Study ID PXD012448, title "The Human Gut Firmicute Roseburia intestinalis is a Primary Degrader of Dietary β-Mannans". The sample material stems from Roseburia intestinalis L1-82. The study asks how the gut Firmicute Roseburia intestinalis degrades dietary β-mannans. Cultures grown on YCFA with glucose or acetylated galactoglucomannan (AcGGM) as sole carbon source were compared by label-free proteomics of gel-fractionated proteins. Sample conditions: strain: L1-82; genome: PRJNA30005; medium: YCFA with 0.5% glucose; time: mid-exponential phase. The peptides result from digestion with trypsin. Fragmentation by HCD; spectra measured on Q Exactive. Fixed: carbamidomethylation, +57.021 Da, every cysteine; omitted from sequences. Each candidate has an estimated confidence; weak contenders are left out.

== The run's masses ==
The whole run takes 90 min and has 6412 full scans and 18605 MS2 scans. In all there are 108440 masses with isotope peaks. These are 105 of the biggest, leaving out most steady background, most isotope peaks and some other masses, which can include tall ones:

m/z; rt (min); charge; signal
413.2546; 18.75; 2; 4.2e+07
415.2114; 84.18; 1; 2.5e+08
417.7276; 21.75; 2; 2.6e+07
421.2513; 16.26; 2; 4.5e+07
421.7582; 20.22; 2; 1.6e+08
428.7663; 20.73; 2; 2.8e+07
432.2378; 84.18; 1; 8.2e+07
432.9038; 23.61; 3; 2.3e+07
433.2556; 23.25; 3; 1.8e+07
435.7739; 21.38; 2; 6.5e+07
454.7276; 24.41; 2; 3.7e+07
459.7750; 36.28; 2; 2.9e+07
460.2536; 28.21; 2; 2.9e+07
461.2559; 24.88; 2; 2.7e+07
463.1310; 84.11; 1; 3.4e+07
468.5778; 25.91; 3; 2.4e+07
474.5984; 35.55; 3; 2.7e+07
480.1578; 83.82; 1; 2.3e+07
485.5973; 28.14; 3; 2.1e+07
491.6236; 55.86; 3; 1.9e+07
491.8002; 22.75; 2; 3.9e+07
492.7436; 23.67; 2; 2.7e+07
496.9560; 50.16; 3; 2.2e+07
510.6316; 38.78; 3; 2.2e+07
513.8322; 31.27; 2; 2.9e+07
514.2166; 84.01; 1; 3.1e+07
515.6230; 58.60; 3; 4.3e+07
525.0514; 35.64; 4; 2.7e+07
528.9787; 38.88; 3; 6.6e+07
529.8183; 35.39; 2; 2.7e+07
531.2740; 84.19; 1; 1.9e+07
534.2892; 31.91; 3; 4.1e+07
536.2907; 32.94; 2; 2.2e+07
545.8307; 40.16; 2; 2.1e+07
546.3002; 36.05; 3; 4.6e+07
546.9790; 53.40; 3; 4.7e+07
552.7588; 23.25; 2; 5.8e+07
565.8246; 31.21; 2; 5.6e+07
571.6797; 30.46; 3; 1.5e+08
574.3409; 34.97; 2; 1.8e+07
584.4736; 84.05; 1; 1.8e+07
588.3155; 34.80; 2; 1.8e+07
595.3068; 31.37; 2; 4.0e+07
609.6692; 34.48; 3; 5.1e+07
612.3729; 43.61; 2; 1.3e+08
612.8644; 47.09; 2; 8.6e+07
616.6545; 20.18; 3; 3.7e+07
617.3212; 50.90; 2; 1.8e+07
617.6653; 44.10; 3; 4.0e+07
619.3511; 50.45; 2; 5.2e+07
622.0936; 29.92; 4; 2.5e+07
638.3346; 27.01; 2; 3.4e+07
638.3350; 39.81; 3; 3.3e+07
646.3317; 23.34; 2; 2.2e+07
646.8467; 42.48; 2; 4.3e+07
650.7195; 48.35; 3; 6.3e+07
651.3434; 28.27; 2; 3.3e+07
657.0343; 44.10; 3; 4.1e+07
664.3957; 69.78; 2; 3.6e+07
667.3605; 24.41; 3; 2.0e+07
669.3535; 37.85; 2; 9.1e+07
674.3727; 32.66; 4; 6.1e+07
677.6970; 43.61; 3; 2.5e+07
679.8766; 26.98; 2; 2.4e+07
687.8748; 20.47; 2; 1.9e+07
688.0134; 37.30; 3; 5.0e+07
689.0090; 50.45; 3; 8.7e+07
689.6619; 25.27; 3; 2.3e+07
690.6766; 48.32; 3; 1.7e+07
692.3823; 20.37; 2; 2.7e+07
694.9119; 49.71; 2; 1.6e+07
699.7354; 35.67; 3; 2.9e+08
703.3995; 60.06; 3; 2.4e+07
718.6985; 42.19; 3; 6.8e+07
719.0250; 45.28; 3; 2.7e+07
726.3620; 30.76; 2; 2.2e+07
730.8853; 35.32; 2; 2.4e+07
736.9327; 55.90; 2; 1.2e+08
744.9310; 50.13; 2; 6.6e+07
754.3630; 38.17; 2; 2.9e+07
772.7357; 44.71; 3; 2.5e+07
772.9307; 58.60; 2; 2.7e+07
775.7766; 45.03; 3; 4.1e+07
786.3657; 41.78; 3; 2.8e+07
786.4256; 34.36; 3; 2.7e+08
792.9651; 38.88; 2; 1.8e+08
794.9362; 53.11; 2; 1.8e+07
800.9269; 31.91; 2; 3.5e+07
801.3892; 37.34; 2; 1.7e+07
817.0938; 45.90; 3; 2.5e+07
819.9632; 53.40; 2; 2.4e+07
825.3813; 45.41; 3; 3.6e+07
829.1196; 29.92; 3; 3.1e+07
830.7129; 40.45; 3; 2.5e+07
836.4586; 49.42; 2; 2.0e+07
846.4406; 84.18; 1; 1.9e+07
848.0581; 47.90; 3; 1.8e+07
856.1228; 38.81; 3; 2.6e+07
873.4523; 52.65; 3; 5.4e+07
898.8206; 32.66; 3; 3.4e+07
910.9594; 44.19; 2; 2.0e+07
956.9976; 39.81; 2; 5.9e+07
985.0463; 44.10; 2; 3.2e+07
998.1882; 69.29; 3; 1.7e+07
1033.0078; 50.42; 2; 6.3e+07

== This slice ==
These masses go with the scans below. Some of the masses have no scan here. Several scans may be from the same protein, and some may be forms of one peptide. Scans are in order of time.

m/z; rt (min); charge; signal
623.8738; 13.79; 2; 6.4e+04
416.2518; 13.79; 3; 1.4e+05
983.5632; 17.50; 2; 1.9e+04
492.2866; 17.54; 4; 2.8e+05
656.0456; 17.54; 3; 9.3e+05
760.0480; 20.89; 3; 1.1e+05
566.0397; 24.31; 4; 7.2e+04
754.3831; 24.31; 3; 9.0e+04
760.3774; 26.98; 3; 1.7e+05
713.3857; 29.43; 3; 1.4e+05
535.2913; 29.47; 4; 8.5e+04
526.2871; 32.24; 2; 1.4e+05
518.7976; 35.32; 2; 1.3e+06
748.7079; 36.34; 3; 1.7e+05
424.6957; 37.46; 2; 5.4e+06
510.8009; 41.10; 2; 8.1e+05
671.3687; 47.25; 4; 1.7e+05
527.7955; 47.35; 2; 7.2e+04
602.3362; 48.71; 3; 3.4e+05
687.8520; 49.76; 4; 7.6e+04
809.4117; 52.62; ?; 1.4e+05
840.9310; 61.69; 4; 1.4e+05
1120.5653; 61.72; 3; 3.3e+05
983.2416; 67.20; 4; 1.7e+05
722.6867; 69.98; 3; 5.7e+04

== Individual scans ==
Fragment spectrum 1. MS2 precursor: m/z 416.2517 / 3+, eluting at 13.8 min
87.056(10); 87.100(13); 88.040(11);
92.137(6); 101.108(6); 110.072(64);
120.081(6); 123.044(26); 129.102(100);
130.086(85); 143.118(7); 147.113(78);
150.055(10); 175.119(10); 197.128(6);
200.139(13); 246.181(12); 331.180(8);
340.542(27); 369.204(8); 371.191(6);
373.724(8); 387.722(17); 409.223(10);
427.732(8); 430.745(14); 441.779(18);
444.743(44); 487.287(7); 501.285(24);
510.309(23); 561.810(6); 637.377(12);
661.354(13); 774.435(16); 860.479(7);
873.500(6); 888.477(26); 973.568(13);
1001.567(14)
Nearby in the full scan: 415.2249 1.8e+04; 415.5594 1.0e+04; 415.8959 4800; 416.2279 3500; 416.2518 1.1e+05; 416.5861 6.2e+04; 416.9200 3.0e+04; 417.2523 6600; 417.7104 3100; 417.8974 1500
Top hit: GGIHARPAGALVK, probability 0.99
Fragment matches:
* 147.113 = y1
* 246.181 = y2
* 441.779 = y9^2+
* 510.309 = y10^2+
* 340.542 = y10^3+
* 409.223 = b9^2+
* 888.477 = b10
* 444.743 = b10^2+
* 1001.567 = b11
* 501.285 = b11^2+
* 129.102 = y1-H2O
* 130.086 = y1-NH3
* 87.056 = a2
* 200.139 = a3
* 860.479 = a10
* 973.568 = a11
* 101.108 = K immonium
* 110.072 = H immonium

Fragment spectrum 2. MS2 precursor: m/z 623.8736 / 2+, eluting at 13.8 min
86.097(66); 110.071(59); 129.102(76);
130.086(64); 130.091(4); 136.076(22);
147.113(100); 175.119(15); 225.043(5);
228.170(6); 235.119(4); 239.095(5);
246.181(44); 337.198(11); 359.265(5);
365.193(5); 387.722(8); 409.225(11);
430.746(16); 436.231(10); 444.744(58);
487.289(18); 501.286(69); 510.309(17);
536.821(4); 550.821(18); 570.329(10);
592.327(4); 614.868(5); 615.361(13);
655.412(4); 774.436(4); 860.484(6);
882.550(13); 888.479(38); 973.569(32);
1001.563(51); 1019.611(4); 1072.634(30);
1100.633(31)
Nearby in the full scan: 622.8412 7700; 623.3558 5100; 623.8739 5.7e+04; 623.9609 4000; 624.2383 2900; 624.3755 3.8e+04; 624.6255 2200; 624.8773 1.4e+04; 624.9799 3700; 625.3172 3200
The same neutral mass as scan 1, at another charge and at about the same time. Recurring here: scan 1's b9^2+, b10, b10^2+, b11, b11^2+, y1, y2 and y10^2+.
Top hit: GGIHARPAGALVK, probability 0.99
Fragment matches:
* 147.113 = y1
* 246.181 = y2
* 359.265 = y3
* 655.412 = y7
* 882.550 = y9
* 1019.611 = y10
* 510.309 = y10^2+
* 365.193 = b4
* 436.231 = b5
* 592.327 = b6
* 409.225 = b9^2+
* 888.479 = b10
* 444.744 = b10^2+
* 1001.563 = b11
* 501.286 = b11^2+
* 1100.633 = b12
* 550.821 = b12^2+
* 129.102 = y1-H2O
* 130.086 = y1-NH3
* 228.170 = y2-H2O
* 337.198 = a4
* 860.484 = a10
* 973.569 = a11
* 1072.634 = a12
* 614.868 = parent-H2O^2+
* 615.361 = parent-NH3^2+
* 86.097 = L/I immonium
* 110.071 = H immonium

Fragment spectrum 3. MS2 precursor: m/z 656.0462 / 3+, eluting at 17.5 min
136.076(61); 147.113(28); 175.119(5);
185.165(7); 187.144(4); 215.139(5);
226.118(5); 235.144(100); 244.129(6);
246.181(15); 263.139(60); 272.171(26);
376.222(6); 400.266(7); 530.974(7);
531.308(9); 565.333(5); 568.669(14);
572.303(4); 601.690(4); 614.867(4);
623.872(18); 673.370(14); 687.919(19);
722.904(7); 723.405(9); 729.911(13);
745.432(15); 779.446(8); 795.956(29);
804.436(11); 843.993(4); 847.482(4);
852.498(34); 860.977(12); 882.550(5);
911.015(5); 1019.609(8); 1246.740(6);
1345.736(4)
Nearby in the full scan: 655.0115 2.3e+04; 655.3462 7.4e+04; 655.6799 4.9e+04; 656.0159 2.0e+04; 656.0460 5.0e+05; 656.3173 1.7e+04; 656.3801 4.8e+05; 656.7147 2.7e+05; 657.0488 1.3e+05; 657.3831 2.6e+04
Compared with scan 1, this peptide measures about 719.38 Da heavier. Recurring here: that scan's y1 and y2. Shifted by that mass, divided by the ion's charge: scan 1's b10^2+ to 804.436 (b16^2+ here), b11^2+ to 860.977 (b17^2+ here).
Top hit: YVITDKGGIHARPAGALVK, probability 0.99
Fragment matches:
* 147.113 = y1
* 246.181 = y2
* 882.550 = y9
* 1019.609 = y10
* 1246.740 = y13
* 623.872 = y13^2+
* 687.919 = y14^2+
* 745.432 = y15^2+
* 795.956 = y16^2+
* 530.974 = y16^3+
* 852.498 = y17^2+
* 568.669 = y17^3+
* 601.690 = y18^3+
* 263.139 = b2
* 376.222 = b3
* 804.436 = b16^2+
* 860.977 = b17^2+
* 843.993 = y17-NH3^2+
* 235.144 = a2
* 187.144 = internal IT-CO
* 215.139 = internal IT
* 226.118 = internal PAG
* 244.129 = internal DK
* 136.076 = Y immonium
* 531.308 = y16^3+ isotope

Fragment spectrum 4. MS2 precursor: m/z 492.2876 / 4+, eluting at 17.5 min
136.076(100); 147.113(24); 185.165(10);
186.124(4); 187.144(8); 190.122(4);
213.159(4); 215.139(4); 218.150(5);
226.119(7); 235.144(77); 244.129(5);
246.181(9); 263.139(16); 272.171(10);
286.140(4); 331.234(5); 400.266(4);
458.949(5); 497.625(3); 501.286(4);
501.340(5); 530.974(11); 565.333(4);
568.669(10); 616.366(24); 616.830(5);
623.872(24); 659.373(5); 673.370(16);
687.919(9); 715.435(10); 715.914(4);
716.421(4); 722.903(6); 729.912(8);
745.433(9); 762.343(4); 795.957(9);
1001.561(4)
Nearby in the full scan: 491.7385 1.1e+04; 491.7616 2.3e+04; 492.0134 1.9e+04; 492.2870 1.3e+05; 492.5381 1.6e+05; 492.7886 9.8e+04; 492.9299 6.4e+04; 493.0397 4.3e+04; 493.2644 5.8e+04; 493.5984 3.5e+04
Same neutral mass as scan 3, at another charge and at about the same time. Recurring here: scan 3's y1, y2, y13^2+, y14^2+, y15^2+, y16^2+, y16^3+ and y17^3+.
Top hit: YVITDKGGIHARPAGALVK, probability 0.90
Fragment matches:
* 147.113 = y1
* 246.181 = y2
* 623.872 = y13^2+
* 687.919 = y14^2+
* 458.949 = y14^3+
* 745.433 = y15^2+
* 795.957 = y16^2+
* 530.974 = y16^3+
* 568.669 = y17^3+
* 263.139 = b2
* 235.144 = a2
* 185.165 = internal VI-CO
* 186.124 = internal KG
* 187.144 = internal IT-CO
* 213.159 = internal VI
* 215.139 = internal IT
* 226.119 = internal PAG
* 244.129 = internal DK
* 136.076 = Y immonium

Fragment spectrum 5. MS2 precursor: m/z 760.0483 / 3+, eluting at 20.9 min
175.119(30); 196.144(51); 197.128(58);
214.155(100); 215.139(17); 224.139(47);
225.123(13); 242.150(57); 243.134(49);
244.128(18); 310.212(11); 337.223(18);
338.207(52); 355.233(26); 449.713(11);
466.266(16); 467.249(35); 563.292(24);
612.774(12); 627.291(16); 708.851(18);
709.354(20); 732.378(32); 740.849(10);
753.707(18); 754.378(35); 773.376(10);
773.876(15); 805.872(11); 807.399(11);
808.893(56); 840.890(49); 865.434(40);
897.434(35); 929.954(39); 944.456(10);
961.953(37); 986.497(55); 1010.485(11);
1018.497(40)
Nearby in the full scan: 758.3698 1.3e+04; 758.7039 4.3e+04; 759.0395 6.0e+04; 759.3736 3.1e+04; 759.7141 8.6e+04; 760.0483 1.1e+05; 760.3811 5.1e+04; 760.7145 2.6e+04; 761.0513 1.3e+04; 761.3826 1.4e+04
Top hit: QLLEIAEQKNPDRDYAAM[Oxidation]R with an M+1 precursor, probability 0.99
Fragment matches:
* 175.119 = y1
* 627.291 = y5
* 449.713 = y7^2+
* 612.774 = y10^2+
* 740.849 = y12^2+
* 840.890 = y14^2+
* 897.434 = y15^2+
* 961.953 = y16^2+
* 1018.497 = y17^2+
* 242.150 = b2
* 355.233 = b3
* 563.292 = y5-CH4SO
* 708.851 = y12-CH4SO^2+
* 808.893 = y14-CH4SO^2+
* 865.434 = y15-CH4SO^2+
* 929.954 = y16-CH4SO^2+
* 986.497 = y17-CH4SO^2+
* 224.139 = b2-H2O
* 225.123 = b2-NH3
* 337.223 = b3-H2O
* 338.207 = b3-NH3
* 466.266 = b4-H2O
* 467.249 = b4-NH3
* 214.155 = a2
* 753.707 = parent-H2O^3+
* 215.139 = internal LE-CO
* 243.134 = internal LE
* 709.354 = y12-CH4SO^2+ isotope

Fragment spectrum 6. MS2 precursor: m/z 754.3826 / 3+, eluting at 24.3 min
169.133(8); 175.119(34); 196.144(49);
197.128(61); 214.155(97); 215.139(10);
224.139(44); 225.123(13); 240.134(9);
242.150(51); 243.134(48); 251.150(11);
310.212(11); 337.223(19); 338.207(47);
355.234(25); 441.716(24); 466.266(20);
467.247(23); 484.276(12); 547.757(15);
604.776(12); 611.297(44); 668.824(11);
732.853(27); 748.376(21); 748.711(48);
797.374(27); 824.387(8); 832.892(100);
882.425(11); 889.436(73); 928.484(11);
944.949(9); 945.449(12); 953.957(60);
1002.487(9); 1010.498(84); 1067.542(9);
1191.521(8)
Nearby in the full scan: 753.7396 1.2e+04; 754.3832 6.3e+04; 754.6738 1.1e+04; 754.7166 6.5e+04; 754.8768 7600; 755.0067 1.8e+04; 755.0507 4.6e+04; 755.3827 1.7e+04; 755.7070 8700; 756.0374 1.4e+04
Top hit: QLLEIAEQKNPDRDYAAMR, probability 0.99
Fragment matches:
* 175.119 = y1
* 611.297 = y5
* 882.425 = y7
* 441.716 = y7^2+
* 547.757 = y9^2+
* 604.776 = y10^2+
* 668.824 = y11^2+
* 732.853 = y12^2+
* 797.374 = y13^2+
* 832.892 = y14^2+
* 889.436 = y15^2+
* 953.957 = y16^2+
* 1010.498 = y17^2+
* 242.150 = b2
* 355.234 = b3
* 484.276 = b4
* 1191.521 = y10-NH3
* 824.387 = y14-NH3^2+
* 944.949 = y16-H2O^2+
* 945.449 = y16-NH3^2+
* 224.139 = b2-H2O
* 225.123 = b2-NH3
* 337.223 = b3-H2O
* 338.207 = b3-NH3
* 466.266 = b4-H2O
* 467.247 = b4-NH3
* 214.155 = a2
* 748.376 = parent-H2O^3+
* 748.711 = parent-NH3^3+
* 215.139 = internal LE-CO
* 243.134 = internal LE

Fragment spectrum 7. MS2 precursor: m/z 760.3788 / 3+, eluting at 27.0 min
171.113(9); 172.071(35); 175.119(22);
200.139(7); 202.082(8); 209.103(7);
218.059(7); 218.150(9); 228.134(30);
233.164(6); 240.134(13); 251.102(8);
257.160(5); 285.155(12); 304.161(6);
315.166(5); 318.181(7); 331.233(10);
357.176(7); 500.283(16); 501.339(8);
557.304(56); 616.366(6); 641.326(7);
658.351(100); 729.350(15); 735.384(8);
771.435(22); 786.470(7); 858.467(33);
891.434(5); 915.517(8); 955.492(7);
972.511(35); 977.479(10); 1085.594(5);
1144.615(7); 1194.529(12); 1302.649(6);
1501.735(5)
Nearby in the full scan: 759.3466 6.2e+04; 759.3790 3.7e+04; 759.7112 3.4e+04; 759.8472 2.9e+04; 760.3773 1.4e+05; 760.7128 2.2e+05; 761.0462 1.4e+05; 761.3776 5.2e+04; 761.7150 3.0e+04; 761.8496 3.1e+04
Top hit: GNLENIHAQGCINSLTGPVER, probability 0.99
Fragment matches:
* 175.119 = y1
* 304.161 = y2
* 500.283 = y4
* 557.304 = y5
* 658.351 = y6
* 771.435 = y7
* 858.467 = y8
* 972.511 = y9
* 1085.594 = y10
* 1302.649 = y12
* 1501.735 = y14
* 172.071 = b2
* 285.155 = b3
* 641.326 = b6
* 977.479 = b9
* 1194.529 = b11
* 257.160 = a3
* 200.139 = internal NL-CO
* 202.082 = internal NS
* 209.103 = internal HA
* 218.059 = internal GC
* 228.134 = internal NL
* 315.166 = internal INS
* 357.176 = internal NLE

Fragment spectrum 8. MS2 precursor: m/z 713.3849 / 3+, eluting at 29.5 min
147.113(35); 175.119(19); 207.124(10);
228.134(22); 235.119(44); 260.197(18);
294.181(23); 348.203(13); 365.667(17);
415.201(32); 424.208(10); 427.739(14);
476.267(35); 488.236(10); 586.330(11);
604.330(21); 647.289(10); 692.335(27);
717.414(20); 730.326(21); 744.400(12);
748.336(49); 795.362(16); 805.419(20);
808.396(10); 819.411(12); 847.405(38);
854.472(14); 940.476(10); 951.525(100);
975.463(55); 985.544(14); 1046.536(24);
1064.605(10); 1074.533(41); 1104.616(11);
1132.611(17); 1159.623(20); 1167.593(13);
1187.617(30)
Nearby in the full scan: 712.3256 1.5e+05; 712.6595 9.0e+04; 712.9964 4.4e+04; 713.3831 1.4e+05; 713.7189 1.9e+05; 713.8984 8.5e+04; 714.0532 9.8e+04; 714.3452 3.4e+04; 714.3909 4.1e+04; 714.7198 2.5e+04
Top hit: RGDFGGGTVQVIPHITNEIK, probability 0.99
Fragment matches:
* 147.113 = y1
* 260.197 = y2
* 604.330 = y5
* 717.414 = y6
* 854.472 = y7
* 427.739 = y7^2+
* 951.525 = y8
* 476.267 = y8^2+
* 1064.605 = y9
* 647.289 = b7
* 748.336 = b8
* 847.405 = b9
* 424.208 = b9^2+
* 975.463 = b10
* 488.236 = b10^2+
* 1074.533 = b11
* 1187.617 = b12
* 730.326 = b8-H2O
* 365.667 = b8-H2O^2+
* 415.201 = b9-H2O^2+
* 819.411 = a9
* 1046.536 = a11
* 1159.623 = a12
* 207.124 = internal PH-CO
* 228.134 = internal VQ
* 235.119 = internal PH
* 348.203 = internal IPH
* 692.335 = internal PHITNE

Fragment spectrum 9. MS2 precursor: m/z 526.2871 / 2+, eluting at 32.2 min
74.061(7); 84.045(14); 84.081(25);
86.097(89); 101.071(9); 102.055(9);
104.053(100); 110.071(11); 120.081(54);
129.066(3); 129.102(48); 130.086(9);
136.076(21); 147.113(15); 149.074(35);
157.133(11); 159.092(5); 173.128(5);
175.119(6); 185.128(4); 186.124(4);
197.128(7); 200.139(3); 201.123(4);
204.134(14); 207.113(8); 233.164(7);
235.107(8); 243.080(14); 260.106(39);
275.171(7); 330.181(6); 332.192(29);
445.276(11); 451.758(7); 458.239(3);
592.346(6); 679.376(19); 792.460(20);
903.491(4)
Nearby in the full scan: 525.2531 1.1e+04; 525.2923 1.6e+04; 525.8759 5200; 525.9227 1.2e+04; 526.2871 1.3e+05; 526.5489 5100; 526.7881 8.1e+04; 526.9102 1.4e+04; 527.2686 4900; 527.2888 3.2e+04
Top hit: MQISFIGAGK, probability 0.99
Fragment matches:
* 147.113 = y1
* 204.134 = y2
* 275.171 = y3
* 332.192 = y4
* 445.276 = y5
* 592.346 = y6
* 679.376 = y7
* 792.460 = y8
* 260.106 = b2
* 129.102 = y1-H2O
* 130.086 = y1-NH3
* 186.124 = y2-H2O
* 903.491 = y9-NH3
* 451.758 = y9-H2O^2+
* 243.080 = b2-NH3
* 129.066 = internal GA
* 173.128 = internal IS-CO
* 201.123 = internal IS
* 207.113 = internal SF-CO
* 235.107 = internal SF
* 84.045 = Q-NH3 immonium
* 84.081 = K-NH3 immonium
* 86.097 = L/I immonium
* 101.071 = Q immonium
* 104.053 = M immonium
* 120.081 = F immonium

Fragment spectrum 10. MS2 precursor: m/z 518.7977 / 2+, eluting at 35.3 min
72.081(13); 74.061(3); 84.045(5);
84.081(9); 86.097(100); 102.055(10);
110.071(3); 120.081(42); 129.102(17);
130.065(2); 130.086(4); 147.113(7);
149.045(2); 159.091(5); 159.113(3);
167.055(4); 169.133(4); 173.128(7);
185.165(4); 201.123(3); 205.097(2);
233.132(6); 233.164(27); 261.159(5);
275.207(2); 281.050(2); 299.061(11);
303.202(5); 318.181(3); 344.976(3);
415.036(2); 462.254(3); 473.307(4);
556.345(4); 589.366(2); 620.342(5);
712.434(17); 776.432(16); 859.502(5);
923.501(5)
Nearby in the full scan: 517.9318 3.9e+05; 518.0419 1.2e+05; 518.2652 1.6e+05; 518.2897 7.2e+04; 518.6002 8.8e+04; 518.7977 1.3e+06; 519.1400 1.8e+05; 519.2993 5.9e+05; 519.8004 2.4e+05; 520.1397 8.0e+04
Top hit: IFGVM[Oxidation]GLGVK, probability 0.99
Fragment matches:
* 147.113 = y1
* 303.202 = y3
* 473.307 = y5
* 620.342 = y6
* 776.432 = y8
* 923.501 = y9
* 462.254 = y9^2+
* 261.159 = b2
* 318.181 = b3
* 129.102 = y1-H2O
* 130.086 = y1-NH3
* 556.345 = y6-CH4SO
* 712.434 = y8-CH4SO
* 859.502 = y9-CH4SO
* 233.164 = a2
* 205.097 = internal FG
* 72.081 = V immonium
* 84.081 = K-NH3 immonium
* 86.097 = L/I immonium
* 120.081 = F immonium

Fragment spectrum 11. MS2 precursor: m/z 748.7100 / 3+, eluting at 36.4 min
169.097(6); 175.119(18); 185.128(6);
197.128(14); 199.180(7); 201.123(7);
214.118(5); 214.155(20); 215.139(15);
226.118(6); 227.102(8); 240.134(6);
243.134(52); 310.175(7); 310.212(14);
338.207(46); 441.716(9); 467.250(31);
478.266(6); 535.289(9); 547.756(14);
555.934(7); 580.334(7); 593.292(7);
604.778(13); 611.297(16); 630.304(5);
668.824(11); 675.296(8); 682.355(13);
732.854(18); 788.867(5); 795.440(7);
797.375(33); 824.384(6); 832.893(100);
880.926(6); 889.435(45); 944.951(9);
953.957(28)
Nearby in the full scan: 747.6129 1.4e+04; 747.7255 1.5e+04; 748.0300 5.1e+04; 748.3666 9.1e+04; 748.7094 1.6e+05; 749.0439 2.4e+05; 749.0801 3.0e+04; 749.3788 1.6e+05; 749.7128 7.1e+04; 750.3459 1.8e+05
Relative to scan 6, this peptide measures about 17.02 Da lighter. The peaks in common include scan 6's y9^2+, y10^2+, y11^2+, y12^2+, y13^2+, y14^2+, y15^2+ and y16^2+. Shifted by that mass: that scan's b3 to 338.207, b4 to 467.250.
Top hit: [Gln->pyro-Glu]-QLLEIAEQKNPDRDYAAMR, probability 0.99
Fragment matches:
* 175.119 = y1
* 611.297 = y5
* 441.716 = y7^2+
* 547.756 = y9^2+
* 604.778 = y10^2+
* 668.824 = y11^2+
* 732.854 = y12^2+
* 797.375 = y13^2+
* 832.893 = y14^2+
* 889.435 = y15^2+
* 953.957 = y16^2+
* 338.207 = b3
* 467.250 = b4
* 580.334 = b5
* 788.867 = y13-NH3^2+
* 824.384 = y14-NH3^2+
* 880.926 = y15-NH3^2+
* 944.951 = y16-H2O^2+
* 197.128 = a2
* 310.212 = a3
* 185.128 = internal IA
* 215.139 = internal LE-CO
* 243.134 = internal LE

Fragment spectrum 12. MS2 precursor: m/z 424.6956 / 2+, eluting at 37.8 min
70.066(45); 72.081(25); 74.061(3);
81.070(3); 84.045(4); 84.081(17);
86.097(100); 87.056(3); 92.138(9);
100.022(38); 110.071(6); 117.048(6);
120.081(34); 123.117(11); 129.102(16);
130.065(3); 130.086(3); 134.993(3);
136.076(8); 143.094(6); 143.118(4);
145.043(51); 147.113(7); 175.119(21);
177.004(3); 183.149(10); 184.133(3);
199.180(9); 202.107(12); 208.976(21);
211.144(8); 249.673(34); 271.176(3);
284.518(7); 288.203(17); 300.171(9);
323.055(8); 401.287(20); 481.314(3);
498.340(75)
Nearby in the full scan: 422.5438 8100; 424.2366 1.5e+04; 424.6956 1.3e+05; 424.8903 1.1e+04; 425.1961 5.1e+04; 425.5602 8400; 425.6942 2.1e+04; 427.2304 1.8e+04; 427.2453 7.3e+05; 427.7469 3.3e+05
Top hit: no peptide assigned

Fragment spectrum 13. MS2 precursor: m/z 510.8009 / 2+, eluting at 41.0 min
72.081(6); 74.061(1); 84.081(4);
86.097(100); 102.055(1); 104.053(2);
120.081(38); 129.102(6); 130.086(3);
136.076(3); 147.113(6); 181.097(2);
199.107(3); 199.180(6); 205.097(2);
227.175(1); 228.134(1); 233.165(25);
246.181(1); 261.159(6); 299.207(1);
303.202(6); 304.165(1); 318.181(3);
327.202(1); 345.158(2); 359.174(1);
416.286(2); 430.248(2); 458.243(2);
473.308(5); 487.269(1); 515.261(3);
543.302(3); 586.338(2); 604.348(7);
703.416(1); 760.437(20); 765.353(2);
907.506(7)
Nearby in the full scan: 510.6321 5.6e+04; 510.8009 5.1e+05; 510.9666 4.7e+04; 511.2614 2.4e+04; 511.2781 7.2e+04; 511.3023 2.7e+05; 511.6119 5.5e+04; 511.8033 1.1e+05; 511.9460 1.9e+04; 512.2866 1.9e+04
Against scan 10, the neutral mass is about 15.99 Da lighter. Shared peaks include that scan's b2, b3, y1, y3 and y5. Shifted by that mass: scan 10's y6 to 604.348, y8 to 760.437, y9 to 907.506.
Top hit: IFGVMGLGVK, probability 0.99
Fragment matches:
* 147.113 = y1
* 246.181 = y2
* 303.202 = y3
* 416.286 = y4
* 473.308 = y5
* 604.348 = y6
* 703.416 = y7
* 760.437 = y8
* 907.506 = y9
* 261.159 = b2
* 318.181 = b3
* 129.102 = y1-H2O
* 130.086 = y1-NH3
* 233.165 = a2
* 205.097 = internal FG
* 228.134 = internal GLG
* 304.165 = internal FGV
* 327.202 = internal GLGV
* 345.158 = internal GVMG
* 359.174 = internal MGLG
* 72.081 = V immonium
* 84.081 = K-NH3 immonium
* 86.097 = L/I immonium
* 104.053 = M immonium
* 120.081 = F immonium

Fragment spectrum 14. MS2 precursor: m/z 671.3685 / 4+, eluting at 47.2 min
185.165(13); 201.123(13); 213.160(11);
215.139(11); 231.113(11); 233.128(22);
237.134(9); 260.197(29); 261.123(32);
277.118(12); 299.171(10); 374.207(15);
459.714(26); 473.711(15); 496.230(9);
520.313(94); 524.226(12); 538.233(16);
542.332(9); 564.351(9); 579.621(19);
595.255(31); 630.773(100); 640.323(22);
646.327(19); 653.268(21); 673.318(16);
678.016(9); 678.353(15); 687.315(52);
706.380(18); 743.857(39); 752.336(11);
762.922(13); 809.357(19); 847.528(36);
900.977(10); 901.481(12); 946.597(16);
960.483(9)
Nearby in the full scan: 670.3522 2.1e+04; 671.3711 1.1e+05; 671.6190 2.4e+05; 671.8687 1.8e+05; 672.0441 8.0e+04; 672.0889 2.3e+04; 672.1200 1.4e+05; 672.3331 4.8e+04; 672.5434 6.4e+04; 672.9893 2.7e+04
Top hit: [Gln->pyro-Glu]-QFQHEVGHENAILIHVTLIPYIK, probability 0.99
Fragment matches:
* 260.197 = y2
* 520.313 = y4
* 847.528 = y7
* 946.597 = y8
* 542.332 = y9^2+
* 524.226 = b4
* 653.268 = b5
* 752.336 = b6
* 809.357 = b7
* 473.711 = b8^2+
* 538.233 = b9^2+
* 595.255 = b10^2+
* 630.773 = b11^2+
* 687.315 = b12^2+
* 743.857 = b13^2+
* 579.621 = b15^3+
* 646.327 = b17^3+
* 231.113 = a2
* 496.230 = a4
* 201.123 = internal VT
* 215.139 = internal TL
* 233.128 = internal PY-CO
* 237.134 = internal HV
* 261.123 = internal PY
* 299.171 = internal NAI
* 374.207 = internal IPY

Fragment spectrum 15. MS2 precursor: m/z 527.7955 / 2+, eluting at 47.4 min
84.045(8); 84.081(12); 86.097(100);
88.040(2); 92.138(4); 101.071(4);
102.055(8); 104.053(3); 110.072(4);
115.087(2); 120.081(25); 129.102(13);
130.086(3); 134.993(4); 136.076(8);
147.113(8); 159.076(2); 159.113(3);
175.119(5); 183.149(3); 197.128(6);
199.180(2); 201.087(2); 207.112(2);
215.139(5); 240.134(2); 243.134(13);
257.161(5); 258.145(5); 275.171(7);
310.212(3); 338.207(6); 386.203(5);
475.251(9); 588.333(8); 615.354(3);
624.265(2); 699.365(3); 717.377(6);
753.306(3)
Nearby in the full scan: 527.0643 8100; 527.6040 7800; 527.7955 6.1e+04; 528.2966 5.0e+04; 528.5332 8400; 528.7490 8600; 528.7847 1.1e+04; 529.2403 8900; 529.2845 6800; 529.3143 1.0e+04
Top hit: [Gln->pyro-Glu]-QLLEIAEQK, probability 0.99
Fragment matches:
* 147.113 = y1
* 275.171 = y2
* 475.251 = y4
* 588.333 = y5
* 717.377 = y6
* 338.207 = b3
* 129.102 = y1-H2O
* 130.086 = y1-NH3
* 257.161 = y2-H2O
* 258.145 = y2-NH3
* 386.203 = y3-H2O
* 699.365 = y6-H2O
* 207.112 = b2-H2O
* 84.045 = a1
* 197.128 = a2
* 310.212 = a3
* 201.087 = internal AE
* 215.139 = internal LE-CO
* 243.134 = internal LE
* 84.081 = K-NH3 immonium
* 86.097 = L/I immonium
* 101.071 = Q immonium
* 102.055 = E immonium

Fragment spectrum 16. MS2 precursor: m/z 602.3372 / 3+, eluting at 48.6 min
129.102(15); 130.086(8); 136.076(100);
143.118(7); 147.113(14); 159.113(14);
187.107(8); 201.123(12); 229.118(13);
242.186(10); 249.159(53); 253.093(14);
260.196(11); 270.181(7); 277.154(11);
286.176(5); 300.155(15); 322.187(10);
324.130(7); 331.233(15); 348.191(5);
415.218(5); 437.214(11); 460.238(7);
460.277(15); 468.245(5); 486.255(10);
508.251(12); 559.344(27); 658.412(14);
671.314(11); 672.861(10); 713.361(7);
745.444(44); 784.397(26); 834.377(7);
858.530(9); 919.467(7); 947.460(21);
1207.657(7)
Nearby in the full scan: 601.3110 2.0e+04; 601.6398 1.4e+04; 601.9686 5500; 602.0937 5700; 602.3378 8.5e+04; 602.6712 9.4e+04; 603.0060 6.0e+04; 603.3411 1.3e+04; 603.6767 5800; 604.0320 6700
Top hit: YIALHDAYISVVEALK, probability 0.99
Fragment matches:
* 147.113 = y1
* 260.196 = y2
* 331.233 = y3
* 460.277 = y4
* 559.344 = y5
* 658.412 = y6
* 745.444 = y7
* 858.530 = y8
* 1207.657 = y11
* 672.861 = y12^2+
* 277.154 = b2
* 348.191 = b3
* 713.361 = b6
* 784.397 = b7
* 947.460 = b8
* 129.102 = y1-H2O
* 130.086 = y1-NH3
* 242.186 = y2-H2O
* 249.159 = a2
* 919.467 = a8
* 159.113 = internal SV-CO
* 187.107 = internal SV
* 201.123 = internal IS
* 229.118 = internal VE
* 253.093 = internal HD
* 286.176 = internal SVV
* 300.155 = internal VEA
* 322.187 = internal ALH
* 324.130 = internal HDA
* 415.218 = internal SVVE
* 437.214 = internal ALHD
* 136.076 = Y immonium

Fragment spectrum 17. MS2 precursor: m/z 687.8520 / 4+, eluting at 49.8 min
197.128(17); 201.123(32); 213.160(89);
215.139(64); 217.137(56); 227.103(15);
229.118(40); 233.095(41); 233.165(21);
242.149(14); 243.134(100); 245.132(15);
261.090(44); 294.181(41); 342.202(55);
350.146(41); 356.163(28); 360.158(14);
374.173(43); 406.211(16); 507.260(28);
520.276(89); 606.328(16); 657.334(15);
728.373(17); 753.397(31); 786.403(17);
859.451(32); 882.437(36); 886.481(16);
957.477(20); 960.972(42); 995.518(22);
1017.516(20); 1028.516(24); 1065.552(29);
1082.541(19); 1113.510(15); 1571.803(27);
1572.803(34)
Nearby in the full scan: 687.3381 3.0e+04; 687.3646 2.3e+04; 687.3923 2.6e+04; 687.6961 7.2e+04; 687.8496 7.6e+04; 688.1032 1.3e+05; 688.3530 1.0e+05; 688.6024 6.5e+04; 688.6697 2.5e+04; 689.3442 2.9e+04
Top hit: IVEMIEIPDHPWFLATQAHPEFK, probability 0.99
Fragment matches:
* 294.181 = y2
* 520.276 = y4
* 657.334 = y5
* 728.373 = y6
* 957.477 = y8
* 1028.516 = y9
* 1571.803 = y13
* 786.403 = y13^2+
* 960.972 = y16^2+
* 1017.516 = y17^2+
* 213.160 = b2
* 342.202 = b3
* 350.146 = internal PDH
* 356.163 = internal EMI-H2O
* 360.158 = internal VEM
* 374.173 = internal EMI
* 1572.803 = y13 isotope
Probable co-eluting peptide: SMVGHLLGAAGAIEFVTCVK/3 at m/z 687.36, with y3 406.211, y4 507.260, y5 606.328, y6 753.397, y7 882.437, y8 995.518, b12 1065.552

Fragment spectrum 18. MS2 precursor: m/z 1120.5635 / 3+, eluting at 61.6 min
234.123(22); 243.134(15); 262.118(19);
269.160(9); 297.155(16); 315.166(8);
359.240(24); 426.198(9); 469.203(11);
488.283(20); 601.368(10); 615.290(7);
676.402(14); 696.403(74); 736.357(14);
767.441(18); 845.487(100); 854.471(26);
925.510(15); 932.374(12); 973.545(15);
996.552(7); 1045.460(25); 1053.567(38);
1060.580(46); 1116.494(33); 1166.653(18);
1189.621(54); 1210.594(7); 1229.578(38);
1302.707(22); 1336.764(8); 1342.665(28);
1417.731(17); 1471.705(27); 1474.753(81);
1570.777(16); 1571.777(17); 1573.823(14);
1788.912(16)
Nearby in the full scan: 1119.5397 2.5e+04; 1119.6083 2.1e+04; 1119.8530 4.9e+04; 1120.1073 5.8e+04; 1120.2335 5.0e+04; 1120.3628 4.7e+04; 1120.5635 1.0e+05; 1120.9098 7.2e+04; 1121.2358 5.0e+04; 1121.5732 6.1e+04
Top hit: NFTSDETHIAIIEVGGTVGDIESQPFLEAIR with an M+1 precursor, probability 0.99
Fragment matches:
* 359.240 = y3
* 488.283 = y4
* 601.368 = y5
* 845.487 = y7
* 973.545 = y8
* 1060.580 = y9
* 1189.621 = y10
* 1302.707 = y11
* 1417.731 = y12
* 1474.753 = y13
* 1573.823 = y14
* 1788.912 = y17
* 262.118 = b2
* 932.374 = b8
* 1045.460 = b9
* 1116.494 = b10
* 1229.578 = b11
* 615.290 = b11^2+
* 1342.665 = b12
* 1471.705 = b13
* 736.357 = b13^2+
* 1570.777 = b14
* 234.123 = a2
* 243.134 = internal IE
* 315.166 = internal VGGT
* 1571.777 = b14 isotope

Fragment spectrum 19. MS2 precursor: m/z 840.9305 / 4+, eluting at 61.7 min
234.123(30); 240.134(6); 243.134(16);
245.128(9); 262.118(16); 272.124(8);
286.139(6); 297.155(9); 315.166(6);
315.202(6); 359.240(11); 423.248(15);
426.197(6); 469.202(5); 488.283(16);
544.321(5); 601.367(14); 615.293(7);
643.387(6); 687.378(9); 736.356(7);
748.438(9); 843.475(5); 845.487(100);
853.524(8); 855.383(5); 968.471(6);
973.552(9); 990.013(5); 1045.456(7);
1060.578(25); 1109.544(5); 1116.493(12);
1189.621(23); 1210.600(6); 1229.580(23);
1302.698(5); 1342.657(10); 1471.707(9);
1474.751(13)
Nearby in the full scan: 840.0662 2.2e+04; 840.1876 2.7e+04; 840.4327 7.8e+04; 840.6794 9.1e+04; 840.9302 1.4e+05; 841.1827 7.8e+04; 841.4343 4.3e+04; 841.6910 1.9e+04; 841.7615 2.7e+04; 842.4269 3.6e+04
Top hit: NFTSDETHIAIIEVGGTVGDIESQPFLEAIR with an M+2 precursor, probability 0.99
Fragment matches:
* 359.240 = y3
* 488.283 = y4
* 601.367 = y5
* 748.438 = y6
* 845.487 = y7
* 423.248 = y7^2+
* 973.552 = y8
* 1060.578 = y9
* 1189.621 = y10
* 1302.698 = y11
* 1474.751 = y13
* 262.118 = b2
* 1045.456 = b9
* 1116.493 = b10
* 1229.580 = b11
* 615.293 = b11^2+
* 1342.657 = b12
* 1471.707 = b13
* 736.356 = b13^2+
* 234.123 = a2
* 243.134 = internal IE
* 245.128 = internal PF
* 272.124 = internal VGD
* 286.139 = internal EVG
* 315.166 = internal VGGT

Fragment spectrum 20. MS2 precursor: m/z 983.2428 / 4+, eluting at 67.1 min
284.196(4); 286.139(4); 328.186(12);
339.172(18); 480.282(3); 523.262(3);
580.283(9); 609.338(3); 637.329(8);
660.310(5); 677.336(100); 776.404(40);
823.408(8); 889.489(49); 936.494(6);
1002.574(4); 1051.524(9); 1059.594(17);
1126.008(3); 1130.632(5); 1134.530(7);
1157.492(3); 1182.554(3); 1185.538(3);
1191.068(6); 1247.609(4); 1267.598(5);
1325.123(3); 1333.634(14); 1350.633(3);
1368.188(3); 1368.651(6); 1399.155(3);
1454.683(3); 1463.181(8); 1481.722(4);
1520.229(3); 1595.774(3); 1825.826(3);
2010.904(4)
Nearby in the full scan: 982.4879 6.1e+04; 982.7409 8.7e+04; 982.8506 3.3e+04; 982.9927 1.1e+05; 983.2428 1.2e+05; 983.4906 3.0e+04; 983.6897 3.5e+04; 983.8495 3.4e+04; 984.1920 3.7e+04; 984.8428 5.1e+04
Top hit: ATVDLHWIDSETLNDDNAKELLGDMAGIIVPGGFGSR with an M+3 precursor, probability 0.99
Fragment matches:
* 523.262 = y5
* 580.283 = y6
* 677.336 = y7
* 339.172 = y7^2+
* 776.404 = y8
* 889.489 = y9
* 1002.574 = y10
* 1059.594 = y11
* 1130.632 = y12
* 637.329 = b6
* 823.408 = b7
* 936.494 = b8
* 1051.524 = b9
* 1267.598 = b11
* 1368.651 = b12
* 1481.722 = b13
* 1595.774 = b14
* 1825.826 = b16
* 2010.904 = b18
* 1134.530 = b20^2+
* 1191.068 = b21^2+
* 1247.609 = b22^2+
* 1333.634 = b24^2+
* 1399.155 = b25^2+
* 1463.181 = b27^2+
* 660.310 = y7-NH3
* 1350.633 = b12-H2O
* 1126.008 = b20-NH3^2+
* 1182.554 = b21-NH3^2+
* 1325.123 = b24-NH3^2+
* 609.338 = a6
* 284.196 = internal LLG
* 286.139 = internal LGD
* 328.186 = internal VDL

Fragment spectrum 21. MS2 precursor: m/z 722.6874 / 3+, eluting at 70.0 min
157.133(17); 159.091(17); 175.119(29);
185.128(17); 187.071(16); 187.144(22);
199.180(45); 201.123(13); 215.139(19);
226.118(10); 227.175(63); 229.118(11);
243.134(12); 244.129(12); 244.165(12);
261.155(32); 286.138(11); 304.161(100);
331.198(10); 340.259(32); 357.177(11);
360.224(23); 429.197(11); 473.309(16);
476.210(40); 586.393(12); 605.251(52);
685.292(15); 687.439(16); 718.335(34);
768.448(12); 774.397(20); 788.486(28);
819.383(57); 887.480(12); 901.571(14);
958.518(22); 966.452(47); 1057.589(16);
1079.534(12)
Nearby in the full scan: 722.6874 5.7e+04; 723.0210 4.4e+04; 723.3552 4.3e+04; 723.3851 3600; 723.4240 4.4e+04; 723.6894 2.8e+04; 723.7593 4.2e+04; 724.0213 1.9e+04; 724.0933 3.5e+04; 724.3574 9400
Top hit: ETSWQALGDVLFTIEGDER, probability 0.90
Fragment matches:
* 175.119 = y1
* 304.161 = y2
* 476.210 = y4
* 605.251 = y5
* 718.335 = y6
* 819.383 = y7
* 966.452 = y8
* 1079.534 = y9
* 685.292 = b6-H2O
* 157.133 = internal AL-CO
* 185.128 = internal AL
* 187.071 = internal EG
* 187.144 = internal TI-CO
* 215.139 = internal TI
* 243.134 = internal IE
* 286.138 = internal LGD
* 357.177 = internal ALGD
* 159.091 = W immonium
Probable co-eluting peptide: LLIIAEDIEGEALTTLIVNK/3 at m/z 723.42, with b2 227.175, y2 261.155, b3 340.259, y3 360.224, y4 473.309, y5 586.393, y6 687.439, b7 768.448, y7 788.486, y8 901.571

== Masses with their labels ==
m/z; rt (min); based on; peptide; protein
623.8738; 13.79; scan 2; GGIHARPAGALVK; Phosphocarrier, HPr family (C7G5X5)
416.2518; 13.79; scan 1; GGIHARPAGALVK; Phosphocarrier, HPr family (C7G5X5)
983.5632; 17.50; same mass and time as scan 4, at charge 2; YVITDKGGIHARPAGALVK; Phosphocarrier, HPr family (C7G5X5)
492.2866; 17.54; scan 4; YVITDKGGIHARPAGALVK; Phosphocarrier, HPr family (C7G5X5)
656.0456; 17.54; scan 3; YVITDKGGIHARPAGALVK; Phosphocarrier, HPr family (C7G5X5)
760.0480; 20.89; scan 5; QLLEIAEQKNPDRDYAAM[Oxidation]R with an M+1 precursor; NAD-dependent glycerol-3-phosphate dehydrogenase domain protein (C7GCJ2)
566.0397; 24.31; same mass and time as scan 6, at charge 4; QLLEIAEQKNPDRDYAAMR; NAD-dependent glycerol-3-phosphate dehydrogenase domain protein (C7GCJ2)
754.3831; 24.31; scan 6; QLLEIAEQKNPDRDYAAMR; NAD-dependent glycerol-3-phosphate dehydrogenase domain protein (C7GCJ2)
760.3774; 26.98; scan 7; GNLENIHAQGCINSLTGPVER; NAD-dependent glycerol-3-phosphate dehydrogenase domain protein (C7GCJ2)
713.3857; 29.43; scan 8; RGDFGGGTVQVIPHITNEIK; pyrG
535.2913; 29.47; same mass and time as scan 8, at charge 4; RGDFGGGTVQVIPHITNEIK; pyrG
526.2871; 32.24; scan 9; MQISFIGAGK; NAD-dependent glycerol-3-phosphate dehydrogenase domain protein (C7GCJ2)
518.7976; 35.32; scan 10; IFGVM[Oxidation]GLGVK; Phosphocarrier, HPr family (C7G5X5)
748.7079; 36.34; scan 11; [Gln->pyro-Glu]-QLLEIAEQKNPDRDYAAMR; NAD-dependent glycerol-3-phosphate dehydrogenase domain protein (C7GCJ2)
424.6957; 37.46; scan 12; no label; -
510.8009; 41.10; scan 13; IFGVMGLGVK; Phosphocarrier, HPr family (C7G5X5)
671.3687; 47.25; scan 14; [Gln->pyro-Glu]-QFQHEVGHENAILIHVTLIPYIK; pyrG
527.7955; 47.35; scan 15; [Gln->pyro-Glu]-QLLEIAEQK; NAD-dependent glycerol-3-phosphate dehydrogenase domain protein (C7GCJ2)
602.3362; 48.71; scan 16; YIALHDAYISVVEALK; pyrG
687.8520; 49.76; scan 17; IVEMIEIPDHPWFLATQAHPEFK; pyrG
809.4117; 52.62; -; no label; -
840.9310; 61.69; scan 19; NFTSDETHIAIIEVGGTVGDIESQPFLEAIR with an M+2 precursor; pyrG
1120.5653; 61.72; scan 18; NFTSDETHIAIIEVGGTVGDIESQPFLEAIR with an M+1 precursor; pyrG
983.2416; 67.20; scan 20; ATVDLHWIDSETLNDDNAKELLGDMAGIIVPGGFGSR with an M+3 precursor; pyrG
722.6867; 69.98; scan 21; ETSWQALGDVLFTIEGDER; NAD-dependent glycerol-3-phosphate dehydrogenase domain protein (C7GCJ2)

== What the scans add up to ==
- Scans 1, 2, 3, 4, 10 and 13: 3 peptides of Phosphocarrier, HPr family (ROSINTL182_05284, C7G5X5). These scans cover residues 16-34 and 57-66 of its 95 residues.
- Scans 5, 6, 7, 9, 11, 15 and 21: 5 peptides of NAD-dependent glycerol-3-phosphate dehydrogenase domain protein (RIL182_00013, C7GCJ2). These scans cover residues 1-10, 122-140, 209-229 and 256-274 of its 288 residues.
- Scans 8, 14, 16, 17, 18, 19 and 20: 6 peptides of CTP synthase (pyrG, A0AAQ2U9P7). These scans cover residues 105-124, 130-183, 300-315, 323-359 and 490-512 of its 535 residues.